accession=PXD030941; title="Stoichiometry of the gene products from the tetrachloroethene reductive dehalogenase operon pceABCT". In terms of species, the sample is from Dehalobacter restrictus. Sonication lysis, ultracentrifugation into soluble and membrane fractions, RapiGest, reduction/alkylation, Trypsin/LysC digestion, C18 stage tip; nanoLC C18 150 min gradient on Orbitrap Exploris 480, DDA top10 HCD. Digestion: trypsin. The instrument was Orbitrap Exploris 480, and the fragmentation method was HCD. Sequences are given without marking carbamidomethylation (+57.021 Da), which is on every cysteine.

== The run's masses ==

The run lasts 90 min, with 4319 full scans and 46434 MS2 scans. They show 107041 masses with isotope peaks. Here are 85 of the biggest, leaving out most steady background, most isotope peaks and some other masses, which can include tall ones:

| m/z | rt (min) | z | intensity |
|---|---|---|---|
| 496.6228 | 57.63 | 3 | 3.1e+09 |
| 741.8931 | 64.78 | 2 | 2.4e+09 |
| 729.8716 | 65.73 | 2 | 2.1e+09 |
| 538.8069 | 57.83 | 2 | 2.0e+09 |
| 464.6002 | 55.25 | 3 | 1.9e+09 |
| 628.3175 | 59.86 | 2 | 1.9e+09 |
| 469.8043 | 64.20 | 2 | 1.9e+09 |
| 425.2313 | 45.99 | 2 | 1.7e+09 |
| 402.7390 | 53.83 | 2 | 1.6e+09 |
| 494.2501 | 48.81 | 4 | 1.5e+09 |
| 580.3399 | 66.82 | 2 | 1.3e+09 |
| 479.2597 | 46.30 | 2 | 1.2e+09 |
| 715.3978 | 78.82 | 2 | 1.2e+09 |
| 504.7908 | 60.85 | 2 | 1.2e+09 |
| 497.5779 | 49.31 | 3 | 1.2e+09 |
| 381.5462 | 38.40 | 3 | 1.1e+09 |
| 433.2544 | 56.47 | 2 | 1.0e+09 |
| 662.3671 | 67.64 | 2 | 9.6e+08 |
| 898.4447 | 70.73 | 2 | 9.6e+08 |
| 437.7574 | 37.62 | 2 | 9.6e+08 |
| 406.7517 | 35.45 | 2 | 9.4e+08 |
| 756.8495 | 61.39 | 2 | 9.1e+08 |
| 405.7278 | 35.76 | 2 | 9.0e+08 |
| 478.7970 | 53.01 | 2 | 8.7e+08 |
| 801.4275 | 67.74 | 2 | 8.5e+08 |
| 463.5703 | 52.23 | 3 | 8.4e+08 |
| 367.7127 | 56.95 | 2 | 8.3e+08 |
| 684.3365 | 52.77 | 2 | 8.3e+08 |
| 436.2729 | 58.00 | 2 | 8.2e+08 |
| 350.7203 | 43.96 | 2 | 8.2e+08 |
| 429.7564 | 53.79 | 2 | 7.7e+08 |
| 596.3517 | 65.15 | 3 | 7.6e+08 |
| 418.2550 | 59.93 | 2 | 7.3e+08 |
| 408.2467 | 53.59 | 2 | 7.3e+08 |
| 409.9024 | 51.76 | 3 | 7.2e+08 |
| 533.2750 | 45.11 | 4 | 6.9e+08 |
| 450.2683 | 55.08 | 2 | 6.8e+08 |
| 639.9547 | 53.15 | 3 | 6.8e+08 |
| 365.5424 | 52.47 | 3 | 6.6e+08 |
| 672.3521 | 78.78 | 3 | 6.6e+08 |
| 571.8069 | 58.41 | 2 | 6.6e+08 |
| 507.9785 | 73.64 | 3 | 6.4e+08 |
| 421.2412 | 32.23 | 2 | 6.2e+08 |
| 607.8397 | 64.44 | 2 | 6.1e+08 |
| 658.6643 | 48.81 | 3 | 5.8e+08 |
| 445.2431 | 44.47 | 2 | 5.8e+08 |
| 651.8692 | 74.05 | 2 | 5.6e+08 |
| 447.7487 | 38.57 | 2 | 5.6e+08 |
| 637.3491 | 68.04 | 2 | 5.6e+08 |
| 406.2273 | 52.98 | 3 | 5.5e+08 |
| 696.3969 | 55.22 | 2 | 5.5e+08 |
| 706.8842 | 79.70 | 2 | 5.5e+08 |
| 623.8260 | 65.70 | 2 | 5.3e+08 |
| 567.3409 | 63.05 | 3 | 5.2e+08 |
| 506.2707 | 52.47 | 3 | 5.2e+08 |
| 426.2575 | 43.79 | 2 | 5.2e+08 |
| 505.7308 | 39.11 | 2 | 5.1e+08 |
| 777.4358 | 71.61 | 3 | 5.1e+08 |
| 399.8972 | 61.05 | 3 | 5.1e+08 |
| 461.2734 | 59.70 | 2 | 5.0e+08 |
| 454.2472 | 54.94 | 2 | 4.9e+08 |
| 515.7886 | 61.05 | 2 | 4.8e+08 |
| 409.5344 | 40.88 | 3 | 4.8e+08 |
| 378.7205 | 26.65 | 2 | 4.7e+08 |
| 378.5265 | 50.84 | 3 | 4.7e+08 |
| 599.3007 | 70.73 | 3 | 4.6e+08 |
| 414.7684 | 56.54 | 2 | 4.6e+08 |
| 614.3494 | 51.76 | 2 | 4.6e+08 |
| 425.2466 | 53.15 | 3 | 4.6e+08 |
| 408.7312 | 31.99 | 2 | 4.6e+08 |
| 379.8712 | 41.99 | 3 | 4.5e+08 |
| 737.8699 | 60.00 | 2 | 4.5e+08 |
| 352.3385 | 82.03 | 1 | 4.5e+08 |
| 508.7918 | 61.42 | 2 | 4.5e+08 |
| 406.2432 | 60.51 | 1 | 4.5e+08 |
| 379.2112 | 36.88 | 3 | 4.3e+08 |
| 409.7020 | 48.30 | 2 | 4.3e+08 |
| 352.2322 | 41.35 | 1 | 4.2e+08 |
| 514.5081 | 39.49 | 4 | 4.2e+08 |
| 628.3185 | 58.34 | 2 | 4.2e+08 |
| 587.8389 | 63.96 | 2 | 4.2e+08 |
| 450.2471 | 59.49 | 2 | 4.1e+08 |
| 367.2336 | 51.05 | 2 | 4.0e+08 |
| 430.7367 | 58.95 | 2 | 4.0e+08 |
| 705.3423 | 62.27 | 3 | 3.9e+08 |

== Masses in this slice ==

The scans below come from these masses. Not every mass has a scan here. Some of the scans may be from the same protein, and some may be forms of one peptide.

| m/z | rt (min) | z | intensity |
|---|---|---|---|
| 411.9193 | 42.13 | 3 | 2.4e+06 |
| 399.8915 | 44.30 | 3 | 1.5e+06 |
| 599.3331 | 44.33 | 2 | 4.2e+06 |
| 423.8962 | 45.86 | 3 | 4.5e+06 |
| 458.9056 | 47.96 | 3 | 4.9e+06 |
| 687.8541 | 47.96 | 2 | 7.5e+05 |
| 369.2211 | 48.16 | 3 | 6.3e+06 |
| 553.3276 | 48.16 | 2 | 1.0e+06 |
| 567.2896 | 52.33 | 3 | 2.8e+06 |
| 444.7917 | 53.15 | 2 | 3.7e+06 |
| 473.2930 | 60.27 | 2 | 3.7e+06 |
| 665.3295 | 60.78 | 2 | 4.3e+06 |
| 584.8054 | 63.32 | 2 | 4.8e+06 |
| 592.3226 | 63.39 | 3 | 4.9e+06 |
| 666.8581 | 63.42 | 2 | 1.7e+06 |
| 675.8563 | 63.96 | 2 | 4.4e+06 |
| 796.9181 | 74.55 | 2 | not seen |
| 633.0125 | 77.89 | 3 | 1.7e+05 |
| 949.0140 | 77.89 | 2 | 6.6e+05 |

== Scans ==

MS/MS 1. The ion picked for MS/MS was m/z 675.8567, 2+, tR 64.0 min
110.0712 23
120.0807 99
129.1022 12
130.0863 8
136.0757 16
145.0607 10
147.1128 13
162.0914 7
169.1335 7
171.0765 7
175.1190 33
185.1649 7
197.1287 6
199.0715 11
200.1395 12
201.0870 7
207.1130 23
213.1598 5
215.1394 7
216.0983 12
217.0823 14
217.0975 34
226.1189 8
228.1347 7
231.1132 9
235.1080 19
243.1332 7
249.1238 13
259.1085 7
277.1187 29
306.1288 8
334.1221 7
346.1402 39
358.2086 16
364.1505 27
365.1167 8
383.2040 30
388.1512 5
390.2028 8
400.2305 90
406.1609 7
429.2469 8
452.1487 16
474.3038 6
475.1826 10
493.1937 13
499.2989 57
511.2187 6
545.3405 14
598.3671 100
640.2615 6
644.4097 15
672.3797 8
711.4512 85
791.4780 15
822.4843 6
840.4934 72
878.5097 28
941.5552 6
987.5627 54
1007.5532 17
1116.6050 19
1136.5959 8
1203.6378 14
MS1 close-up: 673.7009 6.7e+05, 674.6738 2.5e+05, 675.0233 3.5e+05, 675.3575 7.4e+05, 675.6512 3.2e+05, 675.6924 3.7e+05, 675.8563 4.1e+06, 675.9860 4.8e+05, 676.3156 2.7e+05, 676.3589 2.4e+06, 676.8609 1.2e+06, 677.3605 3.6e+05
Possible sequences:
1) FSEFEIVVPQR - 0.99
Explained peaks: 120.0807 -> immonium F | 169.1335 -> internal VP-28 | 175.1190 -> y1 | 185.1649 -> internal IV-28 | 197.1287 -> internal VP | 199.0715 -> internal SE-18 | 207.1130 -> a2 | 213.1598 -> internal IV | 215.1394 -> internal EI-28 | 217.0823 -> internal SE | 217.0975 -> b2-18 | 226.1189 -> internal PQ | 235.1080 -> b2 | 243.1332 -> internal EI | 249.1238 -> internal EF-28 | 259.1085 -> internal EF-18 | 277.1187 -> internal EF | 346.1402 -> b3-18 | 364.1505 -> b3 | 383.2040 -> y3-17 | 388.1512 -> internal EFE-18 | 390.2028 -> internal FEI | 400.2305 -> y3 | 406.1609 -> internal EFE | 493.1937 -> internal SEFE | 499.2989 -> y4 | 511.2187 -> b4 | 598.3671 -> y5 | 640.2615 -> b5 | 711.4512 -> y6 | 822.4843 -> y7-18 | 840.4934 -> y7 | 987.5627 -> y8 | 1116.6050 -> y9 | 1203.6378 -> y10

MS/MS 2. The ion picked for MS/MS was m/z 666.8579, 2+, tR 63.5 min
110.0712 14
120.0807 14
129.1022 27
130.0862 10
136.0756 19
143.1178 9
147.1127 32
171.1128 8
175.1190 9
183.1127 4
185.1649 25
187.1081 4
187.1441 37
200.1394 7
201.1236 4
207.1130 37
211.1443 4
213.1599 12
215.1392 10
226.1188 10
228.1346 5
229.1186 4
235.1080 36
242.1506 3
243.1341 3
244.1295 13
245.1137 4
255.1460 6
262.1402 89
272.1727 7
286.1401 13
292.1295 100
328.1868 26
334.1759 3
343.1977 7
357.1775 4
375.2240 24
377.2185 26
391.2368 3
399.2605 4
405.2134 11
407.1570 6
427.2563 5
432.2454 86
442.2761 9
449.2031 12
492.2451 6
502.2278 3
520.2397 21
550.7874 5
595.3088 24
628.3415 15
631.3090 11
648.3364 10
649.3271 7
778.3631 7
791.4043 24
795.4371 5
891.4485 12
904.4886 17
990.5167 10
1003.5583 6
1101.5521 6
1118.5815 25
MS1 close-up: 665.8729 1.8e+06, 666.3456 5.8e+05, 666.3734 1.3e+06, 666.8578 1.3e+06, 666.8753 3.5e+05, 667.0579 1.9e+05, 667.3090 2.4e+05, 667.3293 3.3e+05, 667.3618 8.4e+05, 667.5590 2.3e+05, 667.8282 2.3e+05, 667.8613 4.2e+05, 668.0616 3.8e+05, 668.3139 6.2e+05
Possible sequences:
1) TIQVLEEEMLK - 0.99
Explained peaks: 129.1022 -> y1-18 | 130.0862 -> y1-17 | 147.1127 -> y1 | 187.1441 -> a2 | 215.1392 -> b2 | 343.1977 -> b3 | 391.2368 -> y3 | 550.7874 -> y9-18^2+ | 631.3090 -> y5-18 | 649.3271 -> y5 | 778.3631 -> y6 | 891.4485 -> y7 | 990.5167 -> y8 | 1101.5521 -> y9-17 | 1118.5815 -> y9
Likely co-fragmented peptide: VIDVLYGEGLPR, 2+, precursor 665.87. Ions: 175.1190 -> y1 | 213.1599 -> b2 | 272.1727 -> y2 | 328.1868 -> b3 | 427.2563 -> b4 | 442.2761 -> y4 | 628.3415 -> y6 | 791.4043 -> y7 | 904.4886 -> y8 | 1003.5583 -> y9

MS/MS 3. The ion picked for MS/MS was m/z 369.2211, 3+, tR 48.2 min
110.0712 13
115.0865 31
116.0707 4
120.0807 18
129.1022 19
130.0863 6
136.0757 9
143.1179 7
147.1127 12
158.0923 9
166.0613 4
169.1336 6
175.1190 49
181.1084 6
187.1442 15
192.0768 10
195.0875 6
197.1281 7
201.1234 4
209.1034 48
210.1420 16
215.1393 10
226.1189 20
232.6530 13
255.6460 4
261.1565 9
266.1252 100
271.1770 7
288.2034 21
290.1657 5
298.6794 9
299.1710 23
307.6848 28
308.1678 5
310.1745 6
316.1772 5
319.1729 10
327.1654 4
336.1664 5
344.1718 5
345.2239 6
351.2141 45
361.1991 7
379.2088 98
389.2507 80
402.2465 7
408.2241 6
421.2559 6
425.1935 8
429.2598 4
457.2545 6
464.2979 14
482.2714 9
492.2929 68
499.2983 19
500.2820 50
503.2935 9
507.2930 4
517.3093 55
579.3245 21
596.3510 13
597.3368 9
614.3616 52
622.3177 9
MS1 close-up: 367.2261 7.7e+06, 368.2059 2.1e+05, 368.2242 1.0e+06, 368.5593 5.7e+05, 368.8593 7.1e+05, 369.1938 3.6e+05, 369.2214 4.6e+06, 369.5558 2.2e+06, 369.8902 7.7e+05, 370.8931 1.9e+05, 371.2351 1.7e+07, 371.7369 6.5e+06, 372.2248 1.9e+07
Possible sequences:
1) AHGIIPQTIR - 0.99
Explained peaks: 110.0712 -> immonium H | 158.0923 -> y1-17 | 175.1190 -> y1 | 181.1084 -> a2 | 187.1442 -> internal TI-28 | 195.0875 -> internal HG | 197.1281 -> internal TI-18 | 209.1034 -> b2 | 215.1393 -> internal TI | 226.1189 -> internal PQ | 266.1252 -> b3 | 271.1770 -> y2-17 | 288.2034 -> y2 | 298.6794 -> y5-18^2+ | 299.1710 -> y5-17^2+ | 307.6848 -> y5^2+ | 327.1654 -> internal PQT | 351.2141 -> a4 | 361.1991 -> b4-18 | 379.2088 -> b4 | 389.2507 -> y3 | 421.2559 -> internal HGII | 464.2979 -> a5 | 492.2929 -> b5 | 499.2983 -> y4-18 | 500.2820 -> y4-17 | 517.3093 -> y4 | 596.3510 -> y5-18 | 597.3368 -> y5-17 | 614.3616 -> y5

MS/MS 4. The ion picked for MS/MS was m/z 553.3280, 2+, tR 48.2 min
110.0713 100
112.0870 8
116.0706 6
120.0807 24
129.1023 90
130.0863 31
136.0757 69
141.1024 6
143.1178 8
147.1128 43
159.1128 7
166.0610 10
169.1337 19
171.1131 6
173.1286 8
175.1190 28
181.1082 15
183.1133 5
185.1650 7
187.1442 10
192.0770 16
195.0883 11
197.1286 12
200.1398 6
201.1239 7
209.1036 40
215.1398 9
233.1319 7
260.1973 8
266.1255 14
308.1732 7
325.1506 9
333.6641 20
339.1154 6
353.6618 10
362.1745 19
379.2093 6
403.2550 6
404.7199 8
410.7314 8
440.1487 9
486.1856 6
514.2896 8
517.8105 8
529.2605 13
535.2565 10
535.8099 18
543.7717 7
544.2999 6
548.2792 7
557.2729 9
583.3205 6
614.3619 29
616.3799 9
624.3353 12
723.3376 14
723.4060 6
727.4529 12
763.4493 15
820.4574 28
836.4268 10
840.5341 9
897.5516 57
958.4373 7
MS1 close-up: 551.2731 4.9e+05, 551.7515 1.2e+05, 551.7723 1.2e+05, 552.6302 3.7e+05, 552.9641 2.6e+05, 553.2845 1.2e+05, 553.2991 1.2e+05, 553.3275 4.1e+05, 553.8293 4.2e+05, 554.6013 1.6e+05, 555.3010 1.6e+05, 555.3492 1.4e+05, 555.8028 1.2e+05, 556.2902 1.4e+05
Same neutral mass as scan 3, at another charge and at about the same time. Recurring here: that scan's b2, b3, b4, y1 and y5.
Possible sequences:
1) AHGIIPQTIR - 0.99
Explained peaks: 110.0713 -> immonium H | 112.0870 -> immonium R-17 | 175.1190 -> y1 | 181.1082 -> a2 | 209.1036 -> b2 | 266.1255 -> b3 | 308.1732 -> internal HGI | 379.2093 -> b4 | 517.8105 -> y9^2+ | 614.3619 -> y5 | 727.4529 -> y6 | 840.5341 -> y7 | 897.5516 -> y8
Likely co-fragmented peptide: KGDEVHGIPVYNTVK, 3+, precursor 552.63. Ions: 147.1128 -> y1 | 529.2605 -> b5 | 624.3353 -> y5 | 723.3376 -> b7 | 723.4060 -> y6 | 820.4574 -> y7 | 836.4268 -> b8

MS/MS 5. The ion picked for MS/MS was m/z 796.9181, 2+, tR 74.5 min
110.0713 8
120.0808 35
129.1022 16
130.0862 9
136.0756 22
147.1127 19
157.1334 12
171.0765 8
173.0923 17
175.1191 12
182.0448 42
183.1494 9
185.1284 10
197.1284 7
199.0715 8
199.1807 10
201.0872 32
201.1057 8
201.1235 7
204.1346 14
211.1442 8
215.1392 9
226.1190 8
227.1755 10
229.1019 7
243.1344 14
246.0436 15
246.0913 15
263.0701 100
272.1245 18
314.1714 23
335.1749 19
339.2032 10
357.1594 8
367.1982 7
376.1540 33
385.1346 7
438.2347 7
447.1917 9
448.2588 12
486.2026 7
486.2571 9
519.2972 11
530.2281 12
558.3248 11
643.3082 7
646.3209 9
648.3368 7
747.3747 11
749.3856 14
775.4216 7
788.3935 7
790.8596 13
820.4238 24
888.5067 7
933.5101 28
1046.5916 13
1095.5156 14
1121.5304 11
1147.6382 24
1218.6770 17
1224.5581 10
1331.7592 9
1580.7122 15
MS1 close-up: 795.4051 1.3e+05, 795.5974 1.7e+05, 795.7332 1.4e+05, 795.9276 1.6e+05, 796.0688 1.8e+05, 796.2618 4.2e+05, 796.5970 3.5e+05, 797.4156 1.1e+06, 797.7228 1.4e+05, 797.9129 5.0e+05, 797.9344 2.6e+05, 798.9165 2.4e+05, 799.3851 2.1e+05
Possible sequences: unidentified
Part of the spectrum fits: DM(+15.99)IATLLATEALMGK, 2+, precursor 797.42. Ions: 147.1127 -> y1 | 204.1346 -> y2 | 263.0701 -> b2 | 335.1749 -> y3 | 376.1540 -> b3 | 447.1917 -> b4 | 448.2588 -> y4 | 519.2972 -> y5 | 648.3368 -> y6 | 749.3856 -> y7 | 820.4238 -> y8 | 933.5101 -> y9 | 1046.5916 -> y10 | 1147.6382 -> y11 | 1218.6770 -> y12 | 1331.7592 -> y13

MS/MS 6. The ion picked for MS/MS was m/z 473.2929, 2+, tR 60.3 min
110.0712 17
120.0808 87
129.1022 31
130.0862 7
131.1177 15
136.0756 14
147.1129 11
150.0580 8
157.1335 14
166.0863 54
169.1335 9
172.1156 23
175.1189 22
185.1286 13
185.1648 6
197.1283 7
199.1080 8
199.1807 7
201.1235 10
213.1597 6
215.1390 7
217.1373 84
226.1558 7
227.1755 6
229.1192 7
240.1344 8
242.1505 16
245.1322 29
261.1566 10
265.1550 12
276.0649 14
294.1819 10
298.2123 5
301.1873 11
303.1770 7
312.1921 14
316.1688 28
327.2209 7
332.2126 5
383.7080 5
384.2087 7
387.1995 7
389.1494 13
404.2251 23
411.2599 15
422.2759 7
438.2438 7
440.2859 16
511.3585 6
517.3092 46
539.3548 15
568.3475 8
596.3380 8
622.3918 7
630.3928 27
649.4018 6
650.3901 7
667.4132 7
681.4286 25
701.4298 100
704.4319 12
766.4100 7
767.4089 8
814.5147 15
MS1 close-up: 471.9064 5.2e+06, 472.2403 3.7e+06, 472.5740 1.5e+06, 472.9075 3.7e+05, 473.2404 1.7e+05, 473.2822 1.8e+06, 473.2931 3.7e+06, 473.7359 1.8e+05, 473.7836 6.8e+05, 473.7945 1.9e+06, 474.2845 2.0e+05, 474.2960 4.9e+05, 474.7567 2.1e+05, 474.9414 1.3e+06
Possible sequences:
1) IQKPTLVF - 0.95
Explained peaks: 120.0808 -> immonium F | 166.0863 -> y1 | 242.1505 -> b2 | 265.1550 -> y2 | 294.1819 -> internal PTL-18 | 312.1921 -> internal PTL | 332.2126 -> b6-18^2+ | 411.2599 -> internal PTLV | 440.2859 -> internal KPTL | 568.3475 -> b5 | 681.4286 -> b6 | 704.4319 -> y6

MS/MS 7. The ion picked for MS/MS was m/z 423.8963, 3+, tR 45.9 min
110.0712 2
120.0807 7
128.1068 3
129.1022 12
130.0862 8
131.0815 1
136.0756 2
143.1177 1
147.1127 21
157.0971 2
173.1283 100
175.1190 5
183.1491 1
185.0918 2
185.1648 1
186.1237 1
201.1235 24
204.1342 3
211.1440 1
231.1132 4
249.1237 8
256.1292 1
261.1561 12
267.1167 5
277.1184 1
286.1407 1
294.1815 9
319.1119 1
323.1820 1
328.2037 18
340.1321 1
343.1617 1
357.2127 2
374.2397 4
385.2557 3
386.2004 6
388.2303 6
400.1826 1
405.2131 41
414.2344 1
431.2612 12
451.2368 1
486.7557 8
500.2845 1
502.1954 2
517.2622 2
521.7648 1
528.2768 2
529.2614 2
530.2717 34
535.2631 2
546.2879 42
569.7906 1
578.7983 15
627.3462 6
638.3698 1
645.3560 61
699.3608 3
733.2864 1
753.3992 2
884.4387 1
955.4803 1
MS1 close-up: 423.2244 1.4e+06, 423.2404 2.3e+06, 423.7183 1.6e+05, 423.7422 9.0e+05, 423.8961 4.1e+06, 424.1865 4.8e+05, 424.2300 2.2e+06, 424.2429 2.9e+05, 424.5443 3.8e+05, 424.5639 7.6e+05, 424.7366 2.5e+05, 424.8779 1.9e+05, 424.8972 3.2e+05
Possible sequences:
1) LPSAMDNRPLR - 0.99
Explained peaks: 175.1190 -> y1 | 183.1491 -> a2 | 211.1440 -> b2 | 328.2037 -> y5^2+ | 385.2557 -> y3 | 386.2004 -> y10^3+ | 451.2368 -> y7^2+ | 486.7557 -> y8^2+ | 530.2717 -> y9^2+ | 569.7906 -> y10-18^2+ | 578.7983 -> y10^2+ | 638.3698 -> y5-17 | 753.3992 -> y6-17 | 884.4387 -> y7-17 | 955.4803 -> y8-17

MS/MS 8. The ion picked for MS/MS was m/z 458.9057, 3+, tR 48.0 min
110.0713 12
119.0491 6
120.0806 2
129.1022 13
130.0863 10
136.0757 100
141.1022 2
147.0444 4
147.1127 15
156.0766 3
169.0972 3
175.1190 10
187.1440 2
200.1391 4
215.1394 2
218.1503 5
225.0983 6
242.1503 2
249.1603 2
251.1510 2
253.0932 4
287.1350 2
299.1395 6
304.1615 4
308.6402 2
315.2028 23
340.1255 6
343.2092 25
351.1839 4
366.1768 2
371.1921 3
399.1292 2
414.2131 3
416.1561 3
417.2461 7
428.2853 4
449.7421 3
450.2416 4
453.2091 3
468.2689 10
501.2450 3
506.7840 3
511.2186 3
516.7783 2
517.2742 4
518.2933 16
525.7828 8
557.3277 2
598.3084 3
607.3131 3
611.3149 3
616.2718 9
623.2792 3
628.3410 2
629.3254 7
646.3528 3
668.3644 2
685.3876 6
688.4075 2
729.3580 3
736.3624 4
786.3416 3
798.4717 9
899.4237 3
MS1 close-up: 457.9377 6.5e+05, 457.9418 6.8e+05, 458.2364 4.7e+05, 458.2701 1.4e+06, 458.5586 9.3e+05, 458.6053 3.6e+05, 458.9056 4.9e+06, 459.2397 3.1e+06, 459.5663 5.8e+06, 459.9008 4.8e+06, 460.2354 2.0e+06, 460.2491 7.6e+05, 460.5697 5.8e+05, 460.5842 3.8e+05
Possible sequences:
1) YLHSDIQTLER - 0.99
Explained peaks: 110.0713 -> immonium H | 136.0757 -> immonium Y | 175.1190 -> y1 | 187.1440 -> internal TL-28 | 215.1394 -> internal TL | 225.0983 -> internal HS | 242.1503 -> internal IQ | 249.1603 -> a2 | 251.1510 -> internal LH | 287.1350 -> y2-17 | 304.1615 -> y2 | 308.6402 -> b5^2+ | 340.1255 -> internal HSD | 414.2131 -> b3 | 417.2461 -> y3 | 453.2091 -> internal LHSD | 501.2450 -> b4 | 518.2933 -> y4 | 616.2718 -> b5 | 628.3410 -> y5-18 | 629.3254 -> y5-17 | 646.3528 -> y5 | 729.3580 -> b6
Likely co-fragmented peptide: YYDHLQELPAK, 3+, precursor 459.57. Ions: 147.1127 -> y1 | 218.1503 -> y2 | 315.2028 -> y3 | 428.2853 -> y4 | 557.3277 -> y5 | 685.3876 -> y6 | 798.4717 -> y7

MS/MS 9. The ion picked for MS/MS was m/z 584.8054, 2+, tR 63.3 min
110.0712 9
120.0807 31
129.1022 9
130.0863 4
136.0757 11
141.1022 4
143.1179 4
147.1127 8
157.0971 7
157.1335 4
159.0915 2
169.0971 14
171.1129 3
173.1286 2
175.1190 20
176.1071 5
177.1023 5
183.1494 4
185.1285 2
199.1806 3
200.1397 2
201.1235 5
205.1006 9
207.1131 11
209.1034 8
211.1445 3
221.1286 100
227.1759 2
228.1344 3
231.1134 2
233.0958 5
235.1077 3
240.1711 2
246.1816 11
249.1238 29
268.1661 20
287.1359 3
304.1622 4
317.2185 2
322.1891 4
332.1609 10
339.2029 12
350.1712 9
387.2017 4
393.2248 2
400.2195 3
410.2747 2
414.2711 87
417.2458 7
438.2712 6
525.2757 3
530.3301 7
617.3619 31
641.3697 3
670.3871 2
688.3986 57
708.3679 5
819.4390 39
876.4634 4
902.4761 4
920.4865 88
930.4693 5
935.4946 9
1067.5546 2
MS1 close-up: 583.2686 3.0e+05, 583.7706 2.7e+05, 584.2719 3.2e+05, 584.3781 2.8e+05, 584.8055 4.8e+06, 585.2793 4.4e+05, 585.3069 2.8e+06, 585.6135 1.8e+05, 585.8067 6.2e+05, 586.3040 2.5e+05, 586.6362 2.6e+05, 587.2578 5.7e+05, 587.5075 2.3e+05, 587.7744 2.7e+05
Possible sequences:
1) TFTMASIIER - 0.99
Explained peaks: 120.0807 -> immonium F | 173.1286 -> internal SI-28 | 175.1190 -> y1 | 199.1806 -> internal II-28 | 201.1235 -> internal SI | 205.1006 -> internal TM-28 | 221.1286 -> a2 | 227.1759 -> internal II | 231.1134 -> b2-18 | 233.0958 -> internal TM | 249.1238 -> b2 | 287.1359 -> y2-17 | 304.1622 -> y2 | 332.1609 -> b3-18 | 350.1712 -> b3 | 400.2195 -> y3-17 | 417.2458 -> y3 | 525.2757 -> y9-18^2+ | 530.3301 -> y4 | 617.3619 -> y5 | 670.3871 -> y6-18 | 688.3986 -> y6 | 819.4390 -> y7 | 902.4761 -> y8-18 | 920.4865 -> y8 | 1067.5546 -> y9

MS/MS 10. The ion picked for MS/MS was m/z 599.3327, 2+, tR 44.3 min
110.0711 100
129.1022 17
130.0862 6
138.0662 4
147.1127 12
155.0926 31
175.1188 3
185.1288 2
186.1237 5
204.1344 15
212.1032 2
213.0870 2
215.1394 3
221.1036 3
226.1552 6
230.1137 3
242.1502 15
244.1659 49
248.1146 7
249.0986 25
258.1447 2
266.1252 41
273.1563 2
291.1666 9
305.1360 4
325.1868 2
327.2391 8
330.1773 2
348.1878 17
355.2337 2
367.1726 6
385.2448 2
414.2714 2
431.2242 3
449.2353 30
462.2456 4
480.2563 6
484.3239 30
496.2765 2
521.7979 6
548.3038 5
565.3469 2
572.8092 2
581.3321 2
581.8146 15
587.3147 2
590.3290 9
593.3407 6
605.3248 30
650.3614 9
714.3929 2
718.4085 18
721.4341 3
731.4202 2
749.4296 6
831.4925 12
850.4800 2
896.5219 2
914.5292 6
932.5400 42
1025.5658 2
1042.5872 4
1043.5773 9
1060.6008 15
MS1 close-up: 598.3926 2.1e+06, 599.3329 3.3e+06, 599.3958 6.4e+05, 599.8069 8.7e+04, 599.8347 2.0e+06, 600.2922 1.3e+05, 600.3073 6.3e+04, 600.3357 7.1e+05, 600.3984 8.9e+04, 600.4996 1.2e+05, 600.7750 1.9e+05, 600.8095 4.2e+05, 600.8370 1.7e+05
Possible sequences:
1) HQTLLGVTGSGK - 0.99
Explained peaks: 110.0711 -> immonium H | 129.1022 -> y1-18 | 130.0862 -> y1-17 | 147.1127 -> y1 | 186.1237 -> y2-18 | 204.1344 -> y2 | 212.1032 -> internal QT-18 | 215.1394 -> internal TL | 230.1137 -> internal QT | 248.1146 -> b2-18 | 249.0986 -> b2-17 | 258.1447 -> internal GVT | 266.1252 -> b2 | 273.1563 -> y3-18 | 291.1666 -> y3 | 330.1773 -> y4-18 | 348.1878 -> y4 | 367.1726 -> b3 | 385.2448 -> internal TLLG | 431.2242 -> y5-18 | 449.2353 -> y5 | 462.2456 -> b4-18 | 480.2563 -> b4 | 521.7979 -> y11-18^2+ | 548.3038 -> y6 | 565.3469 -> a5 | 587.3147 -> y7-18 | 590.3290 -> prec-18^2+ | 593.3407 -> b5 | 605.3248 -> y7 | 650.3614 -> b6 | 718.4085 -> y8 | 721.4341 -> a7 | 731.4202 -> b7-18 | 749.4296 -> b7 | 831.4925 -> y9 | 850.4800 -> b8 | 914.5292 -> y10-18 | 932.5400 -> y10 | 1042.5872 -> y11-18 | 1043.5773 -> y11-17 | 1060.6008 -> y11

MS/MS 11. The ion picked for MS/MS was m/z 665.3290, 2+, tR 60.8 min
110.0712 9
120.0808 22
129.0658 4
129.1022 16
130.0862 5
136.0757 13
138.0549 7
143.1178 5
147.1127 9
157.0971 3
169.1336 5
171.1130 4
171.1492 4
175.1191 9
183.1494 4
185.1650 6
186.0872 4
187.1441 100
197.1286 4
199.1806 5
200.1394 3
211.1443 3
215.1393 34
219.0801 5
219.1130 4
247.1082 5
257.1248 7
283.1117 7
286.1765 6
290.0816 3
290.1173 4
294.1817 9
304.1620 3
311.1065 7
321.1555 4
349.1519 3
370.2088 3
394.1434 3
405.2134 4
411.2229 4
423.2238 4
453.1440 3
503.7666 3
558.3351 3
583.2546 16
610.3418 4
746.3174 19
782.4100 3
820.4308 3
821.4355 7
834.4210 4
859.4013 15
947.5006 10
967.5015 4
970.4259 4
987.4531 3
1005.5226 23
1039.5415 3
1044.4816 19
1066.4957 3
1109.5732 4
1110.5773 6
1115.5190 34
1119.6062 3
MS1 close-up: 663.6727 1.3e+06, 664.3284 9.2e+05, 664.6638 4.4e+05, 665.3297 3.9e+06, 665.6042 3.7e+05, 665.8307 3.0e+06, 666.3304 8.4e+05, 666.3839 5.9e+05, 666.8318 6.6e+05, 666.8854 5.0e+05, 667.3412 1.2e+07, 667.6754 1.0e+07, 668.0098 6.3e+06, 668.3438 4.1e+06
Possible sequences:
1) TLAGQLYCEFK - 0.99
Explained peaks: 120.0808 -> immonium F | 129.0658 -> internal AG | 129.1022 -> y1-18 | 130.0862 -> y1-17 | 136.0757 -> immonium Y | 147.1127 -> y1 | 186.0872 -> internal GQ | 187.1441 -> a2 | 197.1286 -> b2-18 | 215.1393 -> b2 | 257.1248 -> internal AGQ | 286.1765 -> b3 | 290.0816 -> internal CE | 294.1817 -> y2 | 370.2088 -> internal LAGQ | 405.2134 -> y3-18 | 423.2238 -> y3 | 453.1440 -> internal YCE | 583.2546 -> y4 | 746.3174 -> y5 | 859.4013 -> y6 | 970.4259 -> y7-17 | 987.4531 -> y7 | 1044.4816 -> y8 | 1115.5190 -> y9
Likely co-fragmented peptide: AM(+15.99)AAFFDQALAR, 2+, precursor 664.33. Ions: 175.1191 -> y1 | 219.0801 -> b2 | 290.1173 -> b3 | 558.3351 -> y5 | 820.4308 -> y7 | 967.5015 -> y8 | 1109.5732 -> y10

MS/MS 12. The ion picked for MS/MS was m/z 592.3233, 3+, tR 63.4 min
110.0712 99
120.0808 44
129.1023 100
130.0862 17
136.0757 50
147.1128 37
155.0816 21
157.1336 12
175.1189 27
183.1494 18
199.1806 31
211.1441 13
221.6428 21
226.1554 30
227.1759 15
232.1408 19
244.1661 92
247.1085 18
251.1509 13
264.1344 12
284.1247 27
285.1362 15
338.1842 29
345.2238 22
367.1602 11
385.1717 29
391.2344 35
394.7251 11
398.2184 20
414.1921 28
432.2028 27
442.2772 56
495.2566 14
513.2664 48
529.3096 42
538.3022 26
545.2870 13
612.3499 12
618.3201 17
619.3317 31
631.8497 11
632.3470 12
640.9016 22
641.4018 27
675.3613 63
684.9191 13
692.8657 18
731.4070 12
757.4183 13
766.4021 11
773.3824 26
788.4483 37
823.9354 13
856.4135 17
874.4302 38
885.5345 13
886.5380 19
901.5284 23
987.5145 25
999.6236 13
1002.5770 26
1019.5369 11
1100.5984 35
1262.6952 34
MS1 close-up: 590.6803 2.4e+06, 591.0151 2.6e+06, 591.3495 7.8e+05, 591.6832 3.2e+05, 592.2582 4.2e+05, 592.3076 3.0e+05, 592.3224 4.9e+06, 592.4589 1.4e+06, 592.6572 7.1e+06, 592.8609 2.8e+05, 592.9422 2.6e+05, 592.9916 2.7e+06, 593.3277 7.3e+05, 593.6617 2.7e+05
Possible sequences:
1) KPGETPYTLLHFFPK - 0.99
Explained peaks: 110.0712 -> immonium H | 120.0808 -> immonium F | 129.1023 -> y1-18 | 130.0862 -> y1-17 | 136.0757 -> immonium Y | 147.1128 -> y1 | 155.0816 -> internal PG | 199.1806 -> internal LL-28 | 226.1554 -> b2 | 227.1759 -> internal LL | 244.1661 -> y2 | 251.1509 -> internal LH | 284.1247 -> internal PGE | 285.1362 -> internal HF | 338.1842 -> y5^2+ | 385.1717 -> internal PGET | 391.2344 -> y3 | 394.7251 -> y6^2+ | 398.2184 -> internal LHF | 432.2028 -> internal HFF | 495.2566 -> b5-18 | 513.2664 -> b5 | 538.3022 -> y4 | 545.2870 -> internal LHFF | 619.3317 -> b11^2+ | 631.8497 -> y10^2+ | 632.3470 -> y10^2+ 13C | 675.3613 -> y5 | 692.8657 -> b12^2+ | 766.4021 -> b13^2+ | 773.3824 -> b7 | 788.4483 -> y6 | 823.9354 -> y14^2+ | 856.4135 -> b8-18 | 874.4302 -> b8 | 901.5284 -> y7 | 987.5145 -> b9 | 1002.5770 -> y8 | 1100.5984 -> b10 | 1262.6952 -> y10

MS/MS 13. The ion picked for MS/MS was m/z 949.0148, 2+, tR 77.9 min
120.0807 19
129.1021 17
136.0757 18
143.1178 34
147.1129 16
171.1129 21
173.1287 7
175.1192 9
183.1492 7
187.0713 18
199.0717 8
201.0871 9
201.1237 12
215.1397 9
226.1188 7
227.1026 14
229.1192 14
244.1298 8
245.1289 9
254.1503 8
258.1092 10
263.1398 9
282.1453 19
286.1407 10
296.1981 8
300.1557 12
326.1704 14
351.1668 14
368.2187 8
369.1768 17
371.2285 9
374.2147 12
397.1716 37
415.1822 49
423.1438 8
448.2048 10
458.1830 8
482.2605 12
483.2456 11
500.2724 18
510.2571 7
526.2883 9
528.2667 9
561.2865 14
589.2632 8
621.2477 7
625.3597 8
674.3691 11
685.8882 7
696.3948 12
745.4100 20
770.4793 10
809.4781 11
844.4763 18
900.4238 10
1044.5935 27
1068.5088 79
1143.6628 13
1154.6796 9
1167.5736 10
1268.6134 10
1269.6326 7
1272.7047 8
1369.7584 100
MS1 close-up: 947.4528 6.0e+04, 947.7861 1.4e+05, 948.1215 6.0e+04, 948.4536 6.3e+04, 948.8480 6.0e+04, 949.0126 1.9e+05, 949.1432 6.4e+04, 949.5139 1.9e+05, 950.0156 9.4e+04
Possible sequences:
1) EGLDLPEVSLVAILDADK - 0.99
Explained peaks: 129.1021 -> y1-18 | 143.1178 -> internal GL-28 | 147.1129 -> y1 | 171.1129 -> internal GL | 173.1287 -> internal SL-28 | 187.0713 -> b2 | 201.1237 -> internal SL | 227.1026 -> internal PE | 229.1192 -> internal LD | 244.1298 -> y2-18 | 282.1453 -> b3-18 | 286.1407 -> internal GLD | 300.1557 -> b3 | 326.1704 -> internal DLP | 371.2285 -> internal SLVA | 397.1716 -> b4-18 | 415.1822 -> b4 | 448.2048 -> y4 | 500.2724 -> a5 | 510.2571 -> b5-18 | 526.2883 -> internal PEVSL | 528.2667 -> b5 | 561.2865 -> y5 | 625.3597 -> internal PEVSLV | 674.3691 -> y6 | 745.4100 -> y7 | 844.4763 -> y8 | 1044.5935 -> y10 | 1143.6628 -> y11 | 1272.7047 -> y12 | 1369.7584 -> y13

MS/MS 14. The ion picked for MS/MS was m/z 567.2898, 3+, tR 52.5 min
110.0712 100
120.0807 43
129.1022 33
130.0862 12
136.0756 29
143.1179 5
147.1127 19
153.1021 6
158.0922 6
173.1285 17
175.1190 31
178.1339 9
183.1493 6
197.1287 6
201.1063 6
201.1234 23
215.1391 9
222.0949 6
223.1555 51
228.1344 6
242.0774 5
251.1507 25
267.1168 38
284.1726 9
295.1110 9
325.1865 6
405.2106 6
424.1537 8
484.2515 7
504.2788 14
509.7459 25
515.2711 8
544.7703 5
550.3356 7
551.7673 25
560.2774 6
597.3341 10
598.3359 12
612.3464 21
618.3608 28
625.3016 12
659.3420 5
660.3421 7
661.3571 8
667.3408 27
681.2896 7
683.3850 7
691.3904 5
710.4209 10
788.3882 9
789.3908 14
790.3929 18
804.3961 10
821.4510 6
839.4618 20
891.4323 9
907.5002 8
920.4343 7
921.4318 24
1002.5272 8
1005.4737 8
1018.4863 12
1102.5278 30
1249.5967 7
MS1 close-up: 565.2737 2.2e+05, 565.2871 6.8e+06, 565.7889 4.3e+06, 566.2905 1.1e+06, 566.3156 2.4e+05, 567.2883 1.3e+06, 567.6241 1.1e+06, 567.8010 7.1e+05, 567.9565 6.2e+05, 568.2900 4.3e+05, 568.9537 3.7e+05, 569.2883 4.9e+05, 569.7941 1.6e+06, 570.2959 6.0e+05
Possible sequences:
1) HISIFPNSHYVTER - 0.99
Explained peaks: 110.0712 -> immonium H | 120.0807 -> immonium F | 136.0756 -> immonium Y | 158.0922 -> y1-17 | 173.1285 -> internal IS-28 | 175.1190 -> y1 | 201.1234 -> internal IS | 223.1555 -> a2 | 251.1507 -> b2 | 405.2106 -> y3 | 504.2788 -> y4 | 551.7673 -> y9^2+ | 598.3359 -> b5 | 625.3016 -> y10^2+ | 667.3408 -> y5 | 804.3961 -> y6 | 891.4323 -> y7 | 1005.4737 -> y8 | 1102.5278 -> y9 | 1249.5967 -> y10

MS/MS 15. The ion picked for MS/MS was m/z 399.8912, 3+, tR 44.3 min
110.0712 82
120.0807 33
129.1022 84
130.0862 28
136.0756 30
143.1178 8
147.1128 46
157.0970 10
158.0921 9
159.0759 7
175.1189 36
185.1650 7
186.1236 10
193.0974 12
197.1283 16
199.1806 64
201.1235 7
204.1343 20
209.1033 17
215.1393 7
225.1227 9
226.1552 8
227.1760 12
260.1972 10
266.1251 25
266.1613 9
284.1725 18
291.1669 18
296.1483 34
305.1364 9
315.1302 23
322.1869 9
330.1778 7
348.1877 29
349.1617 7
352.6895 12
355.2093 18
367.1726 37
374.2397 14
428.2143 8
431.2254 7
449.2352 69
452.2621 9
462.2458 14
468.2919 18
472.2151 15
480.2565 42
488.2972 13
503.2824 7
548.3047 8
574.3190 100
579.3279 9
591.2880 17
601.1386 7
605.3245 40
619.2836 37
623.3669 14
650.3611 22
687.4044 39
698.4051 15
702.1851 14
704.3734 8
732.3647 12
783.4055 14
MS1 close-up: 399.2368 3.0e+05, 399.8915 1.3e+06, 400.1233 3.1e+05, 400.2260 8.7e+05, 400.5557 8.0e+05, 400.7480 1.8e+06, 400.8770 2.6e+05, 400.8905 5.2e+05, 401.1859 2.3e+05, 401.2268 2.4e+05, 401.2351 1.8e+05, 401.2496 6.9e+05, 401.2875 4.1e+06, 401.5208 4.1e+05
Same neutral mass as scan 10, at another charge and at about the same time. The peaks in common include that scan's b6, y1, y2, y3, y4, y5, y6 and y7.
Possible sequences:
1) HQTLLGVTGSGK - 0.99
Explained peaks: 110.0712 -> immonium H | 129.1022 -> y1-18 | 130.0862 -> y1-17 | 147.1128 -> y1 | 186.1236 -> y2-18 | 204.1343 -> y2 | 225.1227 -> y5^2+ | 266.1251 -> b2 | 291.1669 -> y3 | 330.1778 -> y4-18 | 348.1877 -> y4 | 349.1617 -> b3-18 | 367.1726 -> b3 | 431.2254 -> y5-18 | 449.2352 -> y5 | 452.2621 -> a4 | 462.2458 -> b4-18 | 480.2565 -> b4 | 548.3047 -> y6 | 605.3245 -> y7 | 650.3611 -> b6

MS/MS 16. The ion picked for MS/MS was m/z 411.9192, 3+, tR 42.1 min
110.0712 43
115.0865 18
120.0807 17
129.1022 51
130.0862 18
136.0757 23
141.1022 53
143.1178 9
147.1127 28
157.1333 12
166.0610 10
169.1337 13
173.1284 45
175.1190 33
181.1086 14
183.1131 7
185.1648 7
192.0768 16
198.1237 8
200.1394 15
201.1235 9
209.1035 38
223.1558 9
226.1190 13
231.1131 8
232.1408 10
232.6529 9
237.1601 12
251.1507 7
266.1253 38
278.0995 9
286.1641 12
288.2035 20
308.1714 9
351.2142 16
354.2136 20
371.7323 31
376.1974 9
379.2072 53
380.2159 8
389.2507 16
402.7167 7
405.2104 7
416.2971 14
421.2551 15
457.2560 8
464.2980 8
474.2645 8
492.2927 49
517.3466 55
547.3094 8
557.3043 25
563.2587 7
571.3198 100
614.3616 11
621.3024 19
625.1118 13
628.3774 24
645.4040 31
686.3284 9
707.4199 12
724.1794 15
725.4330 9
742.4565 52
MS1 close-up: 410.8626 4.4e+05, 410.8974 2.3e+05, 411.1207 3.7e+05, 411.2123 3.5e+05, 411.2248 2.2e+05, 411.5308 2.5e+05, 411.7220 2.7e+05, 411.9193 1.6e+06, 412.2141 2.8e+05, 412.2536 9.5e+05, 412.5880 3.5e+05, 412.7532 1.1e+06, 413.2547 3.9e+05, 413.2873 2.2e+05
Against scan 3, this peptide measures about 128.09 Da heavier. Shared peaks include scan 3's b2, b3, b4 and b5. Shifted by that mass, divided by the ion's charge: that scan's y2 to 416.2971 (y3 here), y3 to 517.3466 (y4 here), y4 to 645.4040 (y5 here), y5 to 742.4565 (y6 here), y5^2+ to 371.7323 (y6^2+ here).
Possible sequences:
1) AHGIIPQTIRK - 0.99
Explained peaks: 110.0712 -> immonium H | 129.1022 -> y1-18 | 130.0862 -> y1-17 | 147.1127 -> y1 | 181.1086 -> a2 | 200.1394 -> y3-17^2+ | 209.1035 -> b2 | 266.1253 -> b3 | 308.1714 -> internal HGI | 351.2142 -> a4 | 371.7323 -> y6^2+ | 379.2072 -> b4 | 416.2971 -> y3 | 421.2551 -> internal HGII | 464.2980 -> a5 | 492.2927 -> b5 | 517.3466 -> y4 | 628.3774 -> y5-17 | 645.4040 -> y5 | 725.4330 -> y6-17 | 742.4565 -> y6

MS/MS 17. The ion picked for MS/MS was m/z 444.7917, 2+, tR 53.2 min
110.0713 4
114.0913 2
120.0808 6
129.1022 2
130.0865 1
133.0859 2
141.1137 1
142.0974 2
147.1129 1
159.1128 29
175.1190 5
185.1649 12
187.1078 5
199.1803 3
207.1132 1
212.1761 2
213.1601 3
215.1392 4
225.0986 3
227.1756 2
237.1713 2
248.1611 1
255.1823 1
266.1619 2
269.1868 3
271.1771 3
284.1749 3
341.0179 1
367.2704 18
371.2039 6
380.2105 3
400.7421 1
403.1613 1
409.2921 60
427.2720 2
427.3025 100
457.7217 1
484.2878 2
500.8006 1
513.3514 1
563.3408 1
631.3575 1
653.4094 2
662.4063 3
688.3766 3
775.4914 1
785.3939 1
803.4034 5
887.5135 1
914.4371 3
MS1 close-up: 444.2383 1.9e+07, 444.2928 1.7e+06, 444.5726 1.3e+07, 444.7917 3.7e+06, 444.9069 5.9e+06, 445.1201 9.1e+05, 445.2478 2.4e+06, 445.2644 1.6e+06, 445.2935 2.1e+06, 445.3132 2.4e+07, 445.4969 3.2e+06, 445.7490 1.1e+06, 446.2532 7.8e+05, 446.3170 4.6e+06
Possible sequences:
1) ILVTTLTK - 0.85
2) anything else - 0.15
Explained peaks: 129.1022 -> y1-18 | 130.0865 -> y1-17 | 147.1129 -> y1 | 199.1803 -> a2 | 227.1756 -> b2 | 248.1611 -> y2 | 563.3408 -> y5 | 662.4063 -> y6 | 775.4914 -> y7

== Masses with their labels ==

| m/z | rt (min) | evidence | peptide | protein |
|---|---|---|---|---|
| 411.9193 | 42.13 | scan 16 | AHGIIPQTIRK | uvrB |
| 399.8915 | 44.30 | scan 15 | HQTLLGVTGSGK | uvrB |
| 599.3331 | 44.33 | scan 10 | HQTLLGVTGSGK | uvrB |
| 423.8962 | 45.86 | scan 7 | LPSAMDNRPLR | uvrB |
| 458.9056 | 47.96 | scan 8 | YLHSDIQTLER | uvrB |
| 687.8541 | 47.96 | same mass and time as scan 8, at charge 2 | YLHSDIQTLER | uvrB |
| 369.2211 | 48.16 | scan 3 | AHGIIPQTIR | uvrB |
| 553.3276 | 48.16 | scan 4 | AHGIIPQTIR | uvrB |
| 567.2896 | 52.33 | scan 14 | HISIFPNSHYVTER | uvrB |
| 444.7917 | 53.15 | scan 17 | ILVTTLTK | uvrB |
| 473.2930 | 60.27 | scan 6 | IQKPTLVF | uvrB |
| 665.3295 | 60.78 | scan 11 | TLAGQLYCEFK | uvrB |
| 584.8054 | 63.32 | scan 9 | TFTMASIIER | uvrB |
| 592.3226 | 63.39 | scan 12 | KPGETPYTLLHFFPK | uvrB |
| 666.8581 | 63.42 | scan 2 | TIQVLEEEMLK | uvrB |
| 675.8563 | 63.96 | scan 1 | FSEFEIVVPQR | uvrB |
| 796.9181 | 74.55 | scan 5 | unknown | - |
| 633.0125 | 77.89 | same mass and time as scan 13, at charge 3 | EGLDLPEVSLVAILDADK | uvrB |
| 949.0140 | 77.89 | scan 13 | EGLDLPEVSLVAILDADK | uvrB |

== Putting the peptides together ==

- Scans 1, 2, 3, 4, 6, 7, 8, 9, 10, 11, 12, 13, 14, 15, 16 and 17: 14 peptides of UvrABC system protein B (uvrB, A0A857DK87). These scans cover residues 32-61, 66-76, 238-251, 315-329, 366-387, 446-453, 472-482, 505-522, 578-588 and 621-631 of its 683 residues.